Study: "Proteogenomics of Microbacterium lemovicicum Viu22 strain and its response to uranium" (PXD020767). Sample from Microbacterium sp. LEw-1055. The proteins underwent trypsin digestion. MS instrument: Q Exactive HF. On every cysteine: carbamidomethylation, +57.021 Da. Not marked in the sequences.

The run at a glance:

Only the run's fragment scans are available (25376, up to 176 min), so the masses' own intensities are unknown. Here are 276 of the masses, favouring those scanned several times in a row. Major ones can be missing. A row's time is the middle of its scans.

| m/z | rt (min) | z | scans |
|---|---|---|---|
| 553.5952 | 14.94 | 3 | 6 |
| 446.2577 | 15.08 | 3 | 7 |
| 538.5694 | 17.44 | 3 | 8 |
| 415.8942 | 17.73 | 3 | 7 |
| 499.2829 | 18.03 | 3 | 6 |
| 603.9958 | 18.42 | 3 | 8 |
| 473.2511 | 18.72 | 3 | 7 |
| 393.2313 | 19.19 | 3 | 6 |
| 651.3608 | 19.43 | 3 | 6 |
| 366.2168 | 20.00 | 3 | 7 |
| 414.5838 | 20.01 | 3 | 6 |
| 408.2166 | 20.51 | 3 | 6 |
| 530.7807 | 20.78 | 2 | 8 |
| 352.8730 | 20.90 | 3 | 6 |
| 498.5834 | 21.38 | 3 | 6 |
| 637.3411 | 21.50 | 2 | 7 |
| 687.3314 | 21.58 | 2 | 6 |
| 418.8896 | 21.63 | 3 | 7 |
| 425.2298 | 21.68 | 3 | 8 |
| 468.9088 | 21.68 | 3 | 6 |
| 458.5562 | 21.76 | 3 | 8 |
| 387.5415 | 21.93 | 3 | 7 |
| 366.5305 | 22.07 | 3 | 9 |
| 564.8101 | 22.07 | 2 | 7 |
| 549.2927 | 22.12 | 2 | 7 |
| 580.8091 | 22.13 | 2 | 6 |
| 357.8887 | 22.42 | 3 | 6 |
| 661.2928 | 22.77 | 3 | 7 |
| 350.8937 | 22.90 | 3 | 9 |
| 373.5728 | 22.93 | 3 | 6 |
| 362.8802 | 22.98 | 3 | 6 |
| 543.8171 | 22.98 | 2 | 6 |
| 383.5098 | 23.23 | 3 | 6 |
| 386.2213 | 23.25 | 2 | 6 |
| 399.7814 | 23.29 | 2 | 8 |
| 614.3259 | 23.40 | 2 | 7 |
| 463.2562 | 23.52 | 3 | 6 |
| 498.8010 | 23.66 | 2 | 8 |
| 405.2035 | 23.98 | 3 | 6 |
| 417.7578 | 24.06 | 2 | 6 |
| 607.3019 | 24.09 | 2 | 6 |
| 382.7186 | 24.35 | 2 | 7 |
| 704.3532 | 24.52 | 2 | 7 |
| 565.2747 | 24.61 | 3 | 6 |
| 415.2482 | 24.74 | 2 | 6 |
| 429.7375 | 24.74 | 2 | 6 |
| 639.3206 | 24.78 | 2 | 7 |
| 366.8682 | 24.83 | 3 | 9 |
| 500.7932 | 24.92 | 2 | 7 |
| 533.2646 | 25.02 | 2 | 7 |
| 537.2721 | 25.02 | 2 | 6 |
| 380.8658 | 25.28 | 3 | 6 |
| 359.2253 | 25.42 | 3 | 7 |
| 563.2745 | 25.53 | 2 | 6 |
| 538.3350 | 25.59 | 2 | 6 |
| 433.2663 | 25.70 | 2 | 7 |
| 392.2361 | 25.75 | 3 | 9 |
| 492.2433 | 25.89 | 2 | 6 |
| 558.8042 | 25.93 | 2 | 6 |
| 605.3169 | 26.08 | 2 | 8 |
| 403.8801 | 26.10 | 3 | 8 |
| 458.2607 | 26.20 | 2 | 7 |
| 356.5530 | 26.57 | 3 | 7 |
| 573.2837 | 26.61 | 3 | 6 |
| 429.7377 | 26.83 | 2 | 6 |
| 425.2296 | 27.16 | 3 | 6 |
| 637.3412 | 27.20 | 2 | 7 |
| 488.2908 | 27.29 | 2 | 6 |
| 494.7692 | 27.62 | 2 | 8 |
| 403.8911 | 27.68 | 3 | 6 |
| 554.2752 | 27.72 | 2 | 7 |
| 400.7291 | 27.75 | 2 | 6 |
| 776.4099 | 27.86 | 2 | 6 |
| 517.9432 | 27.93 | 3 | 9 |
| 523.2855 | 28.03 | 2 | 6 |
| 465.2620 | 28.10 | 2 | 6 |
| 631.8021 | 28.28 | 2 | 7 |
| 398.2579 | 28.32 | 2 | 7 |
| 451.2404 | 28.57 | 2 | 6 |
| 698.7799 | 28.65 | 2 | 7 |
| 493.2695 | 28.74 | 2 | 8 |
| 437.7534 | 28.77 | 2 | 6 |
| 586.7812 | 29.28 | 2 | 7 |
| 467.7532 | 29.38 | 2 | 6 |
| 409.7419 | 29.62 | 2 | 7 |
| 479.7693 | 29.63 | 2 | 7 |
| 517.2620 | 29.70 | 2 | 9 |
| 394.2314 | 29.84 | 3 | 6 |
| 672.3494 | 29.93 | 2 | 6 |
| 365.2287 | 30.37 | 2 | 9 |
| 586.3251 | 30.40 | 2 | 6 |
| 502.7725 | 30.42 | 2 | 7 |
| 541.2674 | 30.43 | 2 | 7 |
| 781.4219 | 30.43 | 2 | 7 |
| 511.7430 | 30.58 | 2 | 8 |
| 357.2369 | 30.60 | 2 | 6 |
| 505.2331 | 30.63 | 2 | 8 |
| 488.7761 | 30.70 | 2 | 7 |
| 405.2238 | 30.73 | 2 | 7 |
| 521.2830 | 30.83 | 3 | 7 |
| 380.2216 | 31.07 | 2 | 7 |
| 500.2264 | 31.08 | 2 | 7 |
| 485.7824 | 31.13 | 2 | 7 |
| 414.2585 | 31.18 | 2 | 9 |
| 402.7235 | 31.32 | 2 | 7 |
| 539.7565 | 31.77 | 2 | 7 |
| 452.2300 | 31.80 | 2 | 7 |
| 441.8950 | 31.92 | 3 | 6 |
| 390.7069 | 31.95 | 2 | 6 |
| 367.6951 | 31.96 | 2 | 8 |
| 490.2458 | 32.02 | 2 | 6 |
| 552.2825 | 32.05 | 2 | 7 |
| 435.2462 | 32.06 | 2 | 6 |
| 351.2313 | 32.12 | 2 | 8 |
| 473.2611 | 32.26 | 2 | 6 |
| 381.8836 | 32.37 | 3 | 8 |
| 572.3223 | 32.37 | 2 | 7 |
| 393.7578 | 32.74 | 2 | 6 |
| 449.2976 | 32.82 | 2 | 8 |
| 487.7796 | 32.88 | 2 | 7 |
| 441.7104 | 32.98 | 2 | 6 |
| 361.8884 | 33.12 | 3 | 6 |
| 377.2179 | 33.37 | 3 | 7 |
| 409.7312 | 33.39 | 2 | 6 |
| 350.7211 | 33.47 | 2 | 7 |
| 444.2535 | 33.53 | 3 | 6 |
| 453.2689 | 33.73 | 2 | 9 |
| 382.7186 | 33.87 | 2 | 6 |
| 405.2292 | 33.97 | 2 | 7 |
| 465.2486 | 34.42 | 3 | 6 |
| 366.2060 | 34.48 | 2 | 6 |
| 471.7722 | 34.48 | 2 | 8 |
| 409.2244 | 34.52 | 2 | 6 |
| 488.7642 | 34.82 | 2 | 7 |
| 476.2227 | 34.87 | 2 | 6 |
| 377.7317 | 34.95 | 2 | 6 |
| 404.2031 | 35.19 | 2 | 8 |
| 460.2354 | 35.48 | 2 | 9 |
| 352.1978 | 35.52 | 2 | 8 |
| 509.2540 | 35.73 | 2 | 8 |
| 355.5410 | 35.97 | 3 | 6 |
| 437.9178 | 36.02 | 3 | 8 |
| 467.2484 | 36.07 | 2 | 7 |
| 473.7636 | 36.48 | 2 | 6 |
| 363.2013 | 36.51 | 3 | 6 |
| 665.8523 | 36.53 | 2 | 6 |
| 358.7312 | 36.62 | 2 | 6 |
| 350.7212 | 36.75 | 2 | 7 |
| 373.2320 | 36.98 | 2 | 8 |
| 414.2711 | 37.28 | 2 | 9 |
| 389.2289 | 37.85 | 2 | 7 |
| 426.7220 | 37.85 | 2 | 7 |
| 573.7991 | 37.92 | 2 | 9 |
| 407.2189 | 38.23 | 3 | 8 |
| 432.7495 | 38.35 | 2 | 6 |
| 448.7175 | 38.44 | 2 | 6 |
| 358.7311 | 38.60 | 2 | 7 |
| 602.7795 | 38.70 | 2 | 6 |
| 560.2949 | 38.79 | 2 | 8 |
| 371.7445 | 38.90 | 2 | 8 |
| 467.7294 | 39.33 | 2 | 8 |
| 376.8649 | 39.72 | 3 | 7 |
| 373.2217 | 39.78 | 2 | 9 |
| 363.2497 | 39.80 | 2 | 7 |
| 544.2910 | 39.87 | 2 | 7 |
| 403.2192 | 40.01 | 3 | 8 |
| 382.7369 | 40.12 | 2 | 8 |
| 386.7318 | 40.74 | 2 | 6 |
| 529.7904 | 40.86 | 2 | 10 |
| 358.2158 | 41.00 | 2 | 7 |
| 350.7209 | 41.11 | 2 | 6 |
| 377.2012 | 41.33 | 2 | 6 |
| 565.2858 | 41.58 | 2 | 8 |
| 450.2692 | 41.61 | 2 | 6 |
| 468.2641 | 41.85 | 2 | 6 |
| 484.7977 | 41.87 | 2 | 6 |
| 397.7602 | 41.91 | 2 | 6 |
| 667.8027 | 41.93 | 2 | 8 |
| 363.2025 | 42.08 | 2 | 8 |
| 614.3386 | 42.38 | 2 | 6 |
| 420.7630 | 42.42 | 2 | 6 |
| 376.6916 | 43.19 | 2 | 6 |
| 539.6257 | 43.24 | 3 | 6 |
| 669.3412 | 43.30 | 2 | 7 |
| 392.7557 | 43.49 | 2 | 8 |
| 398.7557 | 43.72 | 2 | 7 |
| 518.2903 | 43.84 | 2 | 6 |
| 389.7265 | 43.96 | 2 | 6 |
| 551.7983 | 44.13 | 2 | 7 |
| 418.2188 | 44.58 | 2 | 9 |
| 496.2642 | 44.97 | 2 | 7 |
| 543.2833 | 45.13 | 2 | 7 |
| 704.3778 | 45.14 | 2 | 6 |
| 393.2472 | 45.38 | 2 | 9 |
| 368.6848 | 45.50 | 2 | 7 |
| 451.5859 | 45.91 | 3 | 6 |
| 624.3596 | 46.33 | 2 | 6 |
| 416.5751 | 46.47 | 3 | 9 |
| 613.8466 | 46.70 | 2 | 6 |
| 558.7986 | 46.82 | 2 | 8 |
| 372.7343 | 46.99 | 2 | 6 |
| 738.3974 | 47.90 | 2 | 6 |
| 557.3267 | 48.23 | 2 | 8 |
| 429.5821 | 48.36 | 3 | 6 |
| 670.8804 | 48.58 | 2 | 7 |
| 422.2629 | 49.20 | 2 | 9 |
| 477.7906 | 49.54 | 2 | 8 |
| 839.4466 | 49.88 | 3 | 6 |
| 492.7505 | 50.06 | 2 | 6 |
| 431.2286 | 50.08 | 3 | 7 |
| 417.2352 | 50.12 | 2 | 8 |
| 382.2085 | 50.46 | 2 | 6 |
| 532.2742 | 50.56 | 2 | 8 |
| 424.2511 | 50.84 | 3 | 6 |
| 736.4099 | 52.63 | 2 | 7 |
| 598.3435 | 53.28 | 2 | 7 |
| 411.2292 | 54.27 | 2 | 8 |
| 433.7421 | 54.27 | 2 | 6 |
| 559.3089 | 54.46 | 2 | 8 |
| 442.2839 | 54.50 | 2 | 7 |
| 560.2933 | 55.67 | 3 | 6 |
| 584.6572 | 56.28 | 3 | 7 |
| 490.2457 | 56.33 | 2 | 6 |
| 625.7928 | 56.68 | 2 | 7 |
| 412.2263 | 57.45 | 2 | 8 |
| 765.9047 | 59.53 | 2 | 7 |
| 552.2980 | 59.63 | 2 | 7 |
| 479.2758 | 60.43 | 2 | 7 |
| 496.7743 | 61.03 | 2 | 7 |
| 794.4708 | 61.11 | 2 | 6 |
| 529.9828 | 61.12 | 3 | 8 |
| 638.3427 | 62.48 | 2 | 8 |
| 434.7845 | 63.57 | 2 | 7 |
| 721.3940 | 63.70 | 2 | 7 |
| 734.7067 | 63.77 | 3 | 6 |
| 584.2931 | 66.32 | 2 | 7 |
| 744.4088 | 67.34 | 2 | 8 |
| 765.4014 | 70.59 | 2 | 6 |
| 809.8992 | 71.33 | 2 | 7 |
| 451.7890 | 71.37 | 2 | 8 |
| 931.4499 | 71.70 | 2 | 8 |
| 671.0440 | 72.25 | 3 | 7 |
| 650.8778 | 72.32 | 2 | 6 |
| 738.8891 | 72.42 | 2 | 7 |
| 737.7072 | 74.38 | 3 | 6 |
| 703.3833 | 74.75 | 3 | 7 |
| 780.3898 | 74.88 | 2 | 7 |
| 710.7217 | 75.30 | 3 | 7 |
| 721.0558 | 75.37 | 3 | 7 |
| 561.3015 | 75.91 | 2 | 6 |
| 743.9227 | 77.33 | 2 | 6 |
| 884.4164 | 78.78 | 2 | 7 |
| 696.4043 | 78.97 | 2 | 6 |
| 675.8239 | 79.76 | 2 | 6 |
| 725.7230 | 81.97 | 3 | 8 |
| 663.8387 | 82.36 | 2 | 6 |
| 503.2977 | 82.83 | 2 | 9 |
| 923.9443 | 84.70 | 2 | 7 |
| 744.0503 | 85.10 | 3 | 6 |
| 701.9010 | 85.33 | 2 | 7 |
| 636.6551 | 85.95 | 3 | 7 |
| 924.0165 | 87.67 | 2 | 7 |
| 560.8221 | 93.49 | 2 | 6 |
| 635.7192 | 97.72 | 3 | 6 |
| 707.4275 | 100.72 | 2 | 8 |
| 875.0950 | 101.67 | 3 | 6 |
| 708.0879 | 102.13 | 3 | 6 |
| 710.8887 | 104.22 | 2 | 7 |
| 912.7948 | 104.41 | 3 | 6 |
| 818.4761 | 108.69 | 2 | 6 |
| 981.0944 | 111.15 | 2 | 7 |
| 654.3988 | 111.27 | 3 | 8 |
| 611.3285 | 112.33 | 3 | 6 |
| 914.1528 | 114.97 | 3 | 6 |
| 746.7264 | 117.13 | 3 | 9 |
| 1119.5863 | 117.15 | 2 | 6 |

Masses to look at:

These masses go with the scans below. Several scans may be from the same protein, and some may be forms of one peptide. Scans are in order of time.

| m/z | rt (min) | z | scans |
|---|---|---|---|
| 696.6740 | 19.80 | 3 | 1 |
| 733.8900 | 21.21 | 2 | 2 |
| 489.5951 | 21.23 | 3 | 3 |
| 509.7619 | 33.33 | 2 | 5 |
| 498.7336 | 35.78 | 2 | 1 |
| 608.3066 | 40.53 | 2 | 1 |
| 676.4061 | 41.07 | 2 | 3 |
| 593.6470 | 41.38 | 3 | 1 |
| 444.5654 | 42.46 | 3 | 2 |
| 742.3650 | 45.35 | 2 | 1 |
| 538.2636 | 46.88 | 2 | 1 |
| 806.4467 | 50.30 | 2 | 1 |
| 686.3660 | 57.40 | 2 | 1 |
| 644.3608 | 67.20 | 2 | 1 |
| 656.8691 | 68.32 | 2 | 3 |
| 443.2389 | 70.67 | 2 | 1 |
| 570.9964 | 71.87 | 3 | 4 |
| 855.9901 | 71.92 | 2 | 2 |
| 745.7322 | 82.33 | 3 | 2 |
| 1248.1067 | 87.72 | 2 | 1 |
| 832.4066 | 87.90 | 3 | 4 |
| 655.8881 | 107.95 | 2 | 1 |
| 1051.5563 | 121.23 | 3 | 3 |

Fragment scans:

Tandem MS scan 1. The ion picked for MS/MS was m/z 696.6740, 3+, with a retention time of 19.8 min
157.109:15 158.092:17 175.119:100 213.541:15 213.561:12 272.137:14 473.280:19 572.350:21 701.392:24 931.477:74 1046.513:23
Match: RAQEQGRTDDTEEVIANR
Conf.: 90%
Fragment ions: y1-H2O at 157.109, y1-NH3 at 158.092, y1 at 175.119, y2-NH3 at 272.137, y4 at 473.280, y5 at 572.350, y6 at 701.392, y8 at 931.477, y9 at 1046.513

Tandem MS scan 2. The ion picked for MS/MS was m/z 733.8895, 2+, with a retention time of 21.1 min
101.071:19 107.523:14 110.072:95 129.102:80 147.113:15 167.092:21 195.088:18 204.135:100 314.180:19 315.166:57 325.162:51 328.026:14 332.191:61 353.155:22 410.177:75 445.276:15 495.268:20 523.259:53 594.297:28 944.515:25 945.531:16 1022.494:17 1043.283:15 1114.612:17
Match: TGGHGIAQATQLQGK
Conf.: 99%
Fragment ions: Imm-Q at 101.071, Imm-H at 110.072, y1-H2O at 129.102, y1 at 147.113, int. GH-CO at 167.092, int. GH at 195.088, y2 at 204.135, y3-H2O at 314.180, y3-NH3 at 315.166, a4 at 325.162, y3 at 332.191, b4 at 353.155, b5 at 410.177, y4 at 445.276, a6 at 495.268, b6 at 523.259, b7 at 594.297, y9 at 944.515, b11 at 1022.494, y11 at 1114.612

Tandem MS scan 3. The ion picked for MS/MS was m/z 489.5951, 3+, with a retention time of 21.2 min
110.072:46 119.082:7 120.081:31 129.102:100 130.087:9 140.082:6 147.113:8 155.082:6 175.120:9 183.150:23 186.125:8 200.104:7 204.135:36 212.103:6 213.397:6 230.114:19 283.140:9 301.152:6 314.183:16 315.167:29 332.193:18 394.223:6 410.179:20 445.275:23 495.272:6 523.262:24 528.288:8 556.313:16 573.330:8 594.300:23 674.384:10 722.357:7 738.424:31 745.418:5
The same neutral mass as scan 2, at another charge and at about the same time. Shared peaks include that scan's b5, b6, b7, y1, y2, y3 and y4.
Match: TGGHGIAQATQLQGK
Conf.: 99%
Fragment ions: Imm-H at 110.072, y1-H2O at 129.102, y1-NH3 at 130.087, y1 at 147.113, y2-H2O at 186.125, int. AQ at 200.104, y2 at 204.135, int. TQ-H2O at 212.103, int. TQ at 230.114, int. QAT-H2O at 283.140, int. QAT at 301.152, y3-H2O at 314.183, y3-NH3 at 315.167, y3 at 332.193, b5 at 410.179, y4 at 445.275, b6 at 523.262, y5-NH3 at 556.313, y5 at 573.330, b7 at 594.300, y6 at 674.384, b8 at 722.357, y7 at 745.418

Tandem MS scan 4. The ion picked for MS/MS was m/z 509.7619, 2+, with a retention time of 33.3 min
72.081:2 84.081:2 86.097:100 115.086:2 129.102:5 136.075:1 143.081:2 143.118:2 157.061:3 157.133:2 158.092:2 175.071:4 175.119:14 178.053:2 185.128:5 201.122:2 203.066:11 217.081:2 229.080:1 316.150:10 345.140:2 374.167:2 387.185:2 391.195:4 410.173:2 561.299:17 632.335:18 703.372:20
Match: SDIAAGISER
Conf.: 99%
Fragment ions: Imm-L/I at 86.097, int. AA-CO at 115.086, int. AA at 143.081, int. IA-CO at 157.133, y1-NH3 at 158.092, a2 at 175.071, y1 at 175.119, int. IA at 185.128, int. IS at 201.122, b2 at 203.066, int. SE at 217.081, b3 at 316.150, y3-NH3 at 374.167, b4 at 387.185, y3 at 391.195, y5 at 561.299, y6 at 632.335, y7 at 703.372

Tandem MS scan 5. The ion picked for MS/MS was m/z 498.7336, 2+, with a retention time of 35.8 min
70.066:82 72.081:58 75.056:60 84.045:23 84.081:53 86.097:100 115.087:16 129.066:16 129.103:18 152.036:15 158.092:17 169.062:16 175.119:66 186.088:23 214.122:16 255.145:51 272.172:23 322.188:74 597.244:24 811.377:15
Match: GQTICDFR
Conf.: 98%
Fragment ions: Imm-Q-NH3 at 84.045, Imm-L/I at 86.097, a2 at 158.092, b2-NH3 at 169.062, y1 at 175.119, b2 at 186.088, y2 at 322.188, y4 at 597.244, y6 at 811.377

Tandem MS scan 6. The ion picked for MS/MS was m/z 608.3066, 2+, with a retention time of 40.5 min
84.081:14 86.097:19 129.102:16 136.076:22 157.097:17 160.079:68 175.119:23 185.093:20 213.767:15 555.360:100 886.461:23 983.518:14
Match: MTPSEDPALVR
Conf.: 90%
Fragment ions: Imm-L/I at 86.097, int. PS-CO at 157.097, y1 at 175.119, int. PS at 185.093, y5 at 555.360, y8 at 886.461, y9 at 983.518

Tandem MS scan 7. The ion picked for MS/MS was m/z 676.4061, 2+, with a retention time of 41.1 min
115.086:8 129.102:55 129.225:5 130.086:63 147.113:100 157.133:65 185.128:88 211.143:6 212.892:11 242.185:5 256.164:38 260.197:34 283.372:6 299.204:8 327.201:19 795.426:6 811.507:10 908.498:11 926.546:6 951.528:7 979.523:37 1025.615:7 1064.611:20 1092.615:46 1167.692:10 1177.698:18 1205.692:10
Match: LAAAVDRPNALIK
Conf.: 99%
Fragment ions: y1-H2O at 129.102, y1-NH3 at 130.086, y1 at 147.113, a2 at 157.133, b2 at 185.128, y2-H2O at 242.185, b3 at 256.164, y2 at 260.197, b4 at 327.201, y7 at 811.507, b9 at 908.498, y8 at 926.546, b10 at 979.523, y9 at 1025.615, b11 at 1092.615, y11 at 1167.692, a12 at 1177.698, b12 at 1205.692

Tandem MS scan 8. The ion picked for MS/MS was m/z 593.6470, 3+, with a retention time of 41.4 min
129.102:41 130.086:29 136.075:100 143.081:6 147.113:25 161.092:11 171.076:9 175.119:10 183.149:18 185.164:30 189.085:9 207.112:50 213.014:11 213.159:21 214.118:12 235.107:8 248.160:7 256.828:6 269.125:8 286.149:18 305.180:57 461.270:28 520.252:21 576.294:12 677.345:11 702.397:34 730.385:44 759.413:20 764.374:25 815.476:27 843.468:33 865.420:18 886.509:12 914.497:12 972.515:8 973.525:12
Match: AYERPILATSTDGVGTK
Conf.: 99%
Fragment ions: y1-H2O at 129.102, y1-NH3 at 130.086, Imm-Y at 136.075, y1 at 147.113, int. TS-CO at 161.092, int. TS-H2O at 171.076, int. TS at 189.085, a2 at 207.112, int. GVG at 214.118, b2 at 235.107, y2 at 248.160, int. ER at 286.149, y3 at 305.180, y5 at 461.270, b4 at 520.252, y6 at 576.294, y7 at 677.345, b6 at 730.385, y8 at 764.374, a7 at 815.476, b7 at 843.468, y9 at 865.420, a8 at 886.509, b8 at 914.497

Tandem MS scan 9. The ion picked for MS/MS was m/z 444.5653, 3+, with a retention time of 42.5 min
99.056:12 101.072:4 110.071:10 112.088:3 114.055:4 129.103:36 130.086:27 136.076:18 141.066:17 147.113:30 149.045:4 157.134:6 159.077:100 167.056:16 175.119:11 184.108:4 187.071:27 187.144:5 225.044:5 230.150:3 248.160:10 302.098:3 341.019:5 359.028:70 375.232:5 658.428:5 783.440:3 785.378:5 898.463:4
Match: DADAIAREELTK
Conf.: 90%
Fragment ions: Imm-R-NH3 at 112.088, y1-H2O at 129.103, y1-NH3 at 130.086, y1 at 147.113, a2 at 159.077, b2 at 187.071, y2-H2O at 230.150, y2 at 248.160, b3 at 302.098

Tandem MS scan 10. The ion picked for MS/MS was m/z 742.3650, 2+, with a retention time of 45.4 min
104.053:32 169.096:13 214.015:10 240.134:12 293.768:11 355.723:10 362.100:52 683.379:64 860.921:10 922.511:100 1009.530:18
Match: MDDLSPAAPAAPATR
Conf.: 90%
Fragment ions: Imm-M at 104.053, int. PA at 169.096, int. PAA at 240.134, b3 at 362.100, y7 at 683.379, y10 at 922.511, y11 at 1009.530

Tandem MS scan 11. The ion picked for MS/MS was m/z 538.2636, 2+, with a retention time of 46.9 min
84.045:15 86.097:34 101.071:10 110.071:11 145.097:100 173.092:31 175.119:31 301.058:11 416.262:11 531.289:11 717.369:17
Match: TAGEWDQLR
Conf.: 99%
Fragment ions: Imm-E-H2O at 84.045, Imm-L/I at 86.097, Imm-Q at 101.071, a2 at 145.097, b2 at 173.092, y1 at 175.119, y3 at 416.262, y4 at 531.289, y5 at 717.369

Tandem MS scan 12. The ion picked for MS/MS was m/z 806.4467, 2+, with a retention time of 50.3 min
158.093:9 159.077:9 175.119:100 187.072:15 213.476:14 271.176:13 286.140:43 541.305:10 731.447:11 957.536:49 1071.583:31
Match: GEVVRNPETIASAIR
Conf.: 90%
Fragment ions: y1-NH3 at 158.093, a2 at 159.077, y1 at 175.119, b2 at 187.072, y2-NH3 at 271.176, b3 at 286.140, b5 at 541.305, y7 at 731.447, y9 at 957.536, y10 at 1071.583

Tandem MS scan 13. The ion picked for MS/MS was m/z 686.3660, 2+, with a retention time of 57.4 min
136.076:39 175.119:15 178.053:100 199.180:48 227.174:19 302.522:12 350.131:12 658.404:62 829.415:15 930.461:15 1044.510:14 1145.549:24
Match: ILTNTYINTYR
Conf.: 99%
Fragment ions: Imm-Y at 136.076, y1 at 175.119, a2 at 199.180, b2 at 227.174, y6 at 829.415, y7 at 930.461, y8 at 1044.510, y9 at 1145.549

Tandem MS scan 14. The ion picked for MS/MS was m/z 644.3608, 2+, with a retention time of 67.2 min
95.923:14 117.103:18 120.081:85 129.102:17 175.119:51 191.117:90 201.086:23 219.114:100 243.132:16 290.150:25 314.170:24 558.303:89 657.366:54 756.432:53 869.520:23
Match: AFAELVVPNTAR
Conf.: 90%
Fragment ions: Imm-F at 120.081, y1 at 175.119, a2 at 191.117, int. AE at 201.086, b2 at 219.114, int. EL at 243.132, b3 at 290.150, int. AEL at 314.170, y5 at 558.303, y6 at 657.366, y7 at 756.432, y8 at 869.520

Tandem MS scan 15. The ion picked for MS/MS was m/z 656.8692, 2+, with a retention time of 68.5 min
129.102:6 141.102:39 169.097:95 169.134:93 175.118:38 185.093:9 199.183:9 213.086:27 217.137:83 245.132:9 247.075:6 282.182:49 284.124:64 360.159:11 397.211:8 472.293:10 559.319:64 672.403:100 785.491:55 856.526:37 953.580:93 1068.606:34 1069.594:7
Match: IMDPAIISPTVR
Conf.: 99%
Fragment ions: int. PA-CO at 141.102, int. PA at 169.097, y1 at 175.118, int. SP at 185.093, int. DP at 213.086, a2 at 217.137, b2 at 245.132, int. MD at 247.075, int. PAI at 282.182, int. DPA at 284.124, b3 at 360.159, int. DPAI at 397.211, y4 at 472.293, y5 at 559.319, y6 at 672.403, y7 at 785.491, y8 at 856.526, y9 at 953.580, y10 at 1068.606

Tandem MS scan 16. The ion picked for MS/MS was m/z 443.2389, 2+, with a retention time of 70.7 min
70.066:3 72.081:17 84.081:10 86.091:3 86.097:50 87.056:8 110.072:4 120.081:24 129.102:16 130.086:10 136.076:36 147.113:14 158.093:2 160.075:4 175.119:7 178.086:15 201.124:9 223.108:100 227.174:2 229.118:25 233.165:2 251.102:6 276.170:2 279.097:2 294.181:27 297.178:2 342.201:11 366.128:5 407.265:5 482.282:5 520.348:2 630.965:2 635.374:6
Match: SYDLLFK
Conf.: 99%
Fragment ions: Imm-K-NH3 at 84.081, Imm-L/I at 86.097, Imm-F at 120.081, y1-H2O at 129.102, y1-NH3 at 130.086, Imm-Y at 136.076, y1 at 147.113, int. DL-CO at 201.124, a2 at 223.108, int. LL at 227.174, int. DL at 229.118, b2 at 251.102, y2-H2O at 276.170, int. YD at 279.097, y2 at 294.181, int. DLL at 342.201, b3 at 366.128, y3 at 407.265, y4 at 520.348, y5 at 635.374

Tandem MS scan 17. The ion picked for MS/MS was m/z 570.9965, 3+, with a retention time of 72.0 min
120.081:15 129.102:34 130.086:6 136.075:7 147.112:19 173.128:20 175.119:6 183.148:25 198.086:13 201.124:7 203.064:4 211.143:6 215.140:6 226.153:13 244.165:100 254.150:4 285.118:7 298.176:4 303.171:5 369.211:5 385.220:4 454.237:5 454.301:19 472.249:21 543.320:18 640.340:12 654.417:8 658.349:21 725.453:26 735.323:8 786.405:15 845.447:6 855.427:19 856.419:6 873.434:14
Match: RVESVSQSLASLPIPK
Conf.: 99%
Fragment ions: b2-NH3²⁺ at 120.081, y1-H2O at 129.102, y1-NH3 at 130.086, y1 at 147.112, int. SL-CO at 173.128, int. LP-CO at 183.148, int. SL at 201.124, int. LP at 211.143, y2-H2O at 226.153, y2 at 244.165, int. SLP at 298.176, int. ASLP at 369.211, b3 at 385.220, b4-H2O at 454.237, y4 at 454.301, b4 at 472.249, b6-H2O at 640.340, y6 at 654.417, b6 at 658.349, y7 at 725.453, b7 at 786.405, a8 at 845.447, b8-H2O at 855.427, b8-NH3 at 856.419, b8 at 873.434

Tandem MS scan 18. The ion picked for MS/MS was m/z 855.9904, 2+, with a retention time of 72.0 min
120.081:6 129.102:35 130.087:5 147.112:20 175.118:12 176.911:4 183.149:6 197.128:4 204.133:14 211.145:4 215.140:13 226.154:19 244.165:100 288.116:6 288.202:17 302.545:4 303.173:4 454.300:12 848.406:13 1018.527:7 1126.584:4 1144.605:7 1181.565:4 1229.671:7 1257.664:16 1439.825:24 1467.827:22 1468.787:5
Same neutral mass as scan 17, at another charge and at about the same time. The peaks in common include that scan's y1, y2 and y4.
Match: RVESVSQSLASLPIPK
Conf.: 90%
Fragment ions: y1-H2O at 129.102, y1-NH3 at 130.087, y1 at 147.112, int. LP-CO at 183.149, int. LP at 211.145, y2-H2O at 226.154, y2 at 244.165, y4 at 454.300, b11-H2O at 1126.584, b11 at 1144.605, b12 at 1257.664, a14 at 1439.825, b14 at 1467.827

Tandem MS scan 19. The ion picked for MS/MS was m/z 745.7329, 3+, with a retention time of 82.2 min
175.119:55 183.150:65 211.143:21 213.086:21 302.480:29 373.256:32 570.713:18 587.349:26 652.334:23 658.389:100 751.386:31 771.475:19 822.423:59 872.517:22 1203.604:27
Match: APQAHFVAPITDDTLAVDVVR
Conf.: 90%
Fragment ions: y1 at 175.119, int. PI-CO at 183.150, int. PI at 211.143, y3 at 373.256, y5 at 587.349, y6 at 658.389, b7 at 751.386, y7 at 771.475, b8 at 822.423, y8 at 872.517, y11 at 1203.604

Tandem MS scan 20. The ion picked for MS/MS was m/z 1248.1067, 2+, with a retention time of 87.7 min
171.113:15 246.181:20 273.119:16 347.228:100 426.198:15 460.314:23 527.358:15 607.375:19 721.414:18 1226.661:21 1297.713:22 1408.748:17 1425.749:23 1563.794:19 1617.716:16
Match: VADGTCPMTHQASFLSANFLTVK
Conf.: 90%
Fragment ions: b2 at 171.113, y2 at 246.181, int. SAN at 273.119, y3 at 347.228, b5-H2O at 426.198, y4 at 460.314, y5 at 607.375, y6 at 721.414, y11 at 1226.661, y12 at 1297.713, y13-NH3 at 1408.748, y13 at 1425.749

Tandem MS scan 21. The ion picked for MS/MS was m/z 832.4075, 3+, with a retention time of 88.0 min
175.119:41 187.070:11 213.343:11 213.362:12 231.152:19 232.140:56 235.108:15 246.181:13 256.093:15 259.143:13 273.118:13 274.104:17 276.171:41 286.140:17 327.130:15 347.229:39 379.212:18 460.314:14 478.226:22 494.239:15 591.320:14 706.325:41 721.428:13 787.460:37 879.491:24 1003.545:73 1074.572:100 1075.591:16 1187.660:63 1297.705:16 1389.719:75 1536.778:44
Same neutral mass as scan 20, in a different charge state and at about the same time. Recurring here: scan 20's y2, y3, y4, y6 and y12.
Match: VADGTCPMTHQASFLSANFLTVK
Conf.: 90%
Fragment ions: y2 at 246.181, b3 at 286.140, y3 at 347.229, y4 at 460.314, y6 at 721.428, y8 at 879.491, y12 at 1297.705

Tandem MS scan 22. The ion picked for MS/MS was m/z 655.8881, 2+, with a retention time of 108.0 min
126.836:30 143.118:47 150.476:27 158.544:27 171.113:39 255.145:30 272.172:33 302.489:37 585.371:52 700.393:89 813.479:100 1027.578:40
Match: LGIDVLDTVLPR
Conf.: 99%
Fragment ions: a2 at 143.118, b2 at 171.113, y2-NH3 at 255.145, y2 at 272.172, y5 at 585.371, y6 at 700.393, y7 at 813.479, y9 at 1027.578

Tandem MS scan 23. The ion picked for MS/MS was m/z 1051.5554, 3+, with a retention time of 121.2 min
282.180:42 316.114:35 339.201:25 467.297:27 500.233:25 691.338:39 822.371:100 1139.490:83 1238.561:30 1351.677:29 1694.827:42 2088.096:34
Match: AAGEELGPLAGVPLAIKDVLVTTDMPSTSGSR
Conf.: 60%
Fragment ions: int. PLA at 282.180, int. GEE at 316.114, int. GPLA at 339.201, y7 at 691.338, y8 at 822.371, y11 at 1139.490, y12 at 1238.561, y13 at 1351.677, y20 at 2088.096

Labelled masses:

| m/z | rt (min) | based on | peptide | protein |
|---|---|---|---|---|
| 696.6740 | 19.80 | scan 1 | RAQEQGRTDDTEEVIANR | - |
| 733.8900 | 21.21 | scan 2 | TGGHGIAQATQLQGK | - |
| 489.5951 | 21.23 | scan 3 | TGGHGIAQATQLQGK | - |
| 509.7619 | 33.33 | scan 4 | SDIAAGISER | - |
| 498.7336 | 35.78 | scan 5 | GQTICDFR | - |
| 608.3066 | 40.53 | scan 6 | MTPSEDPALVR | - |
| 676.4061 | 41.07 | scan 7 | LAAAVDRPNALIK | - |
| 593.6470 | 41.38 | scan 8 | AYERPILATSTDGVGTK | - |
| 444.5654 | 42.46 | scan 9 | DADAIAREELTK | - |
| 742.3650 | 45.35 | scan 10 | MDDLSPAAPAAPATR | - |
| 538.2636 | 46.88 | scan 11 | TAGEWDQLR | - |
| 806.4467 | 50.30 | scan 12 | GEVVRNPETIASAIR | - |
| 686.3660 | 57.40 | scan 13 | ILTNTYINTYR | sigR |
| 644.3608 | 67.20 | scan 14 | AFAELVVPNTAR | - |
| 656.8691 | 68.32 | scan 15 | IMDPAIISPTVR | - |
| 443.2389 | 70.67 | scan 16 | SYDLLFK | - |
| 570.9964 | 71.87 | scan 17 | RVESVSQSLASLPIPK | - |
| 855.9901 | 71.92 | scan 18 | RVESVSQSLASLPIPK | - |
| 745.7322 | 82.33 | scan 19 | APQAHFVAPITDDTLAVDVVR | - |
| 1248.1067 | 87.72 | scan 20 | VADGTCPMTHQASFLSANFLTVK | - |
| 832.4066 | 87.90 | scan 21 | VADGTCPMTHQASFLSANFLTVK | - |
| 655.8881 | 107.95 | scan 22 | LGIDVLDTVLPR | - |
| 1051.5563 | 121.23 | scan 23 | AAGEELGPLAGVPLAIKDVLVTTDMPSTSGSR (uncertain) | - |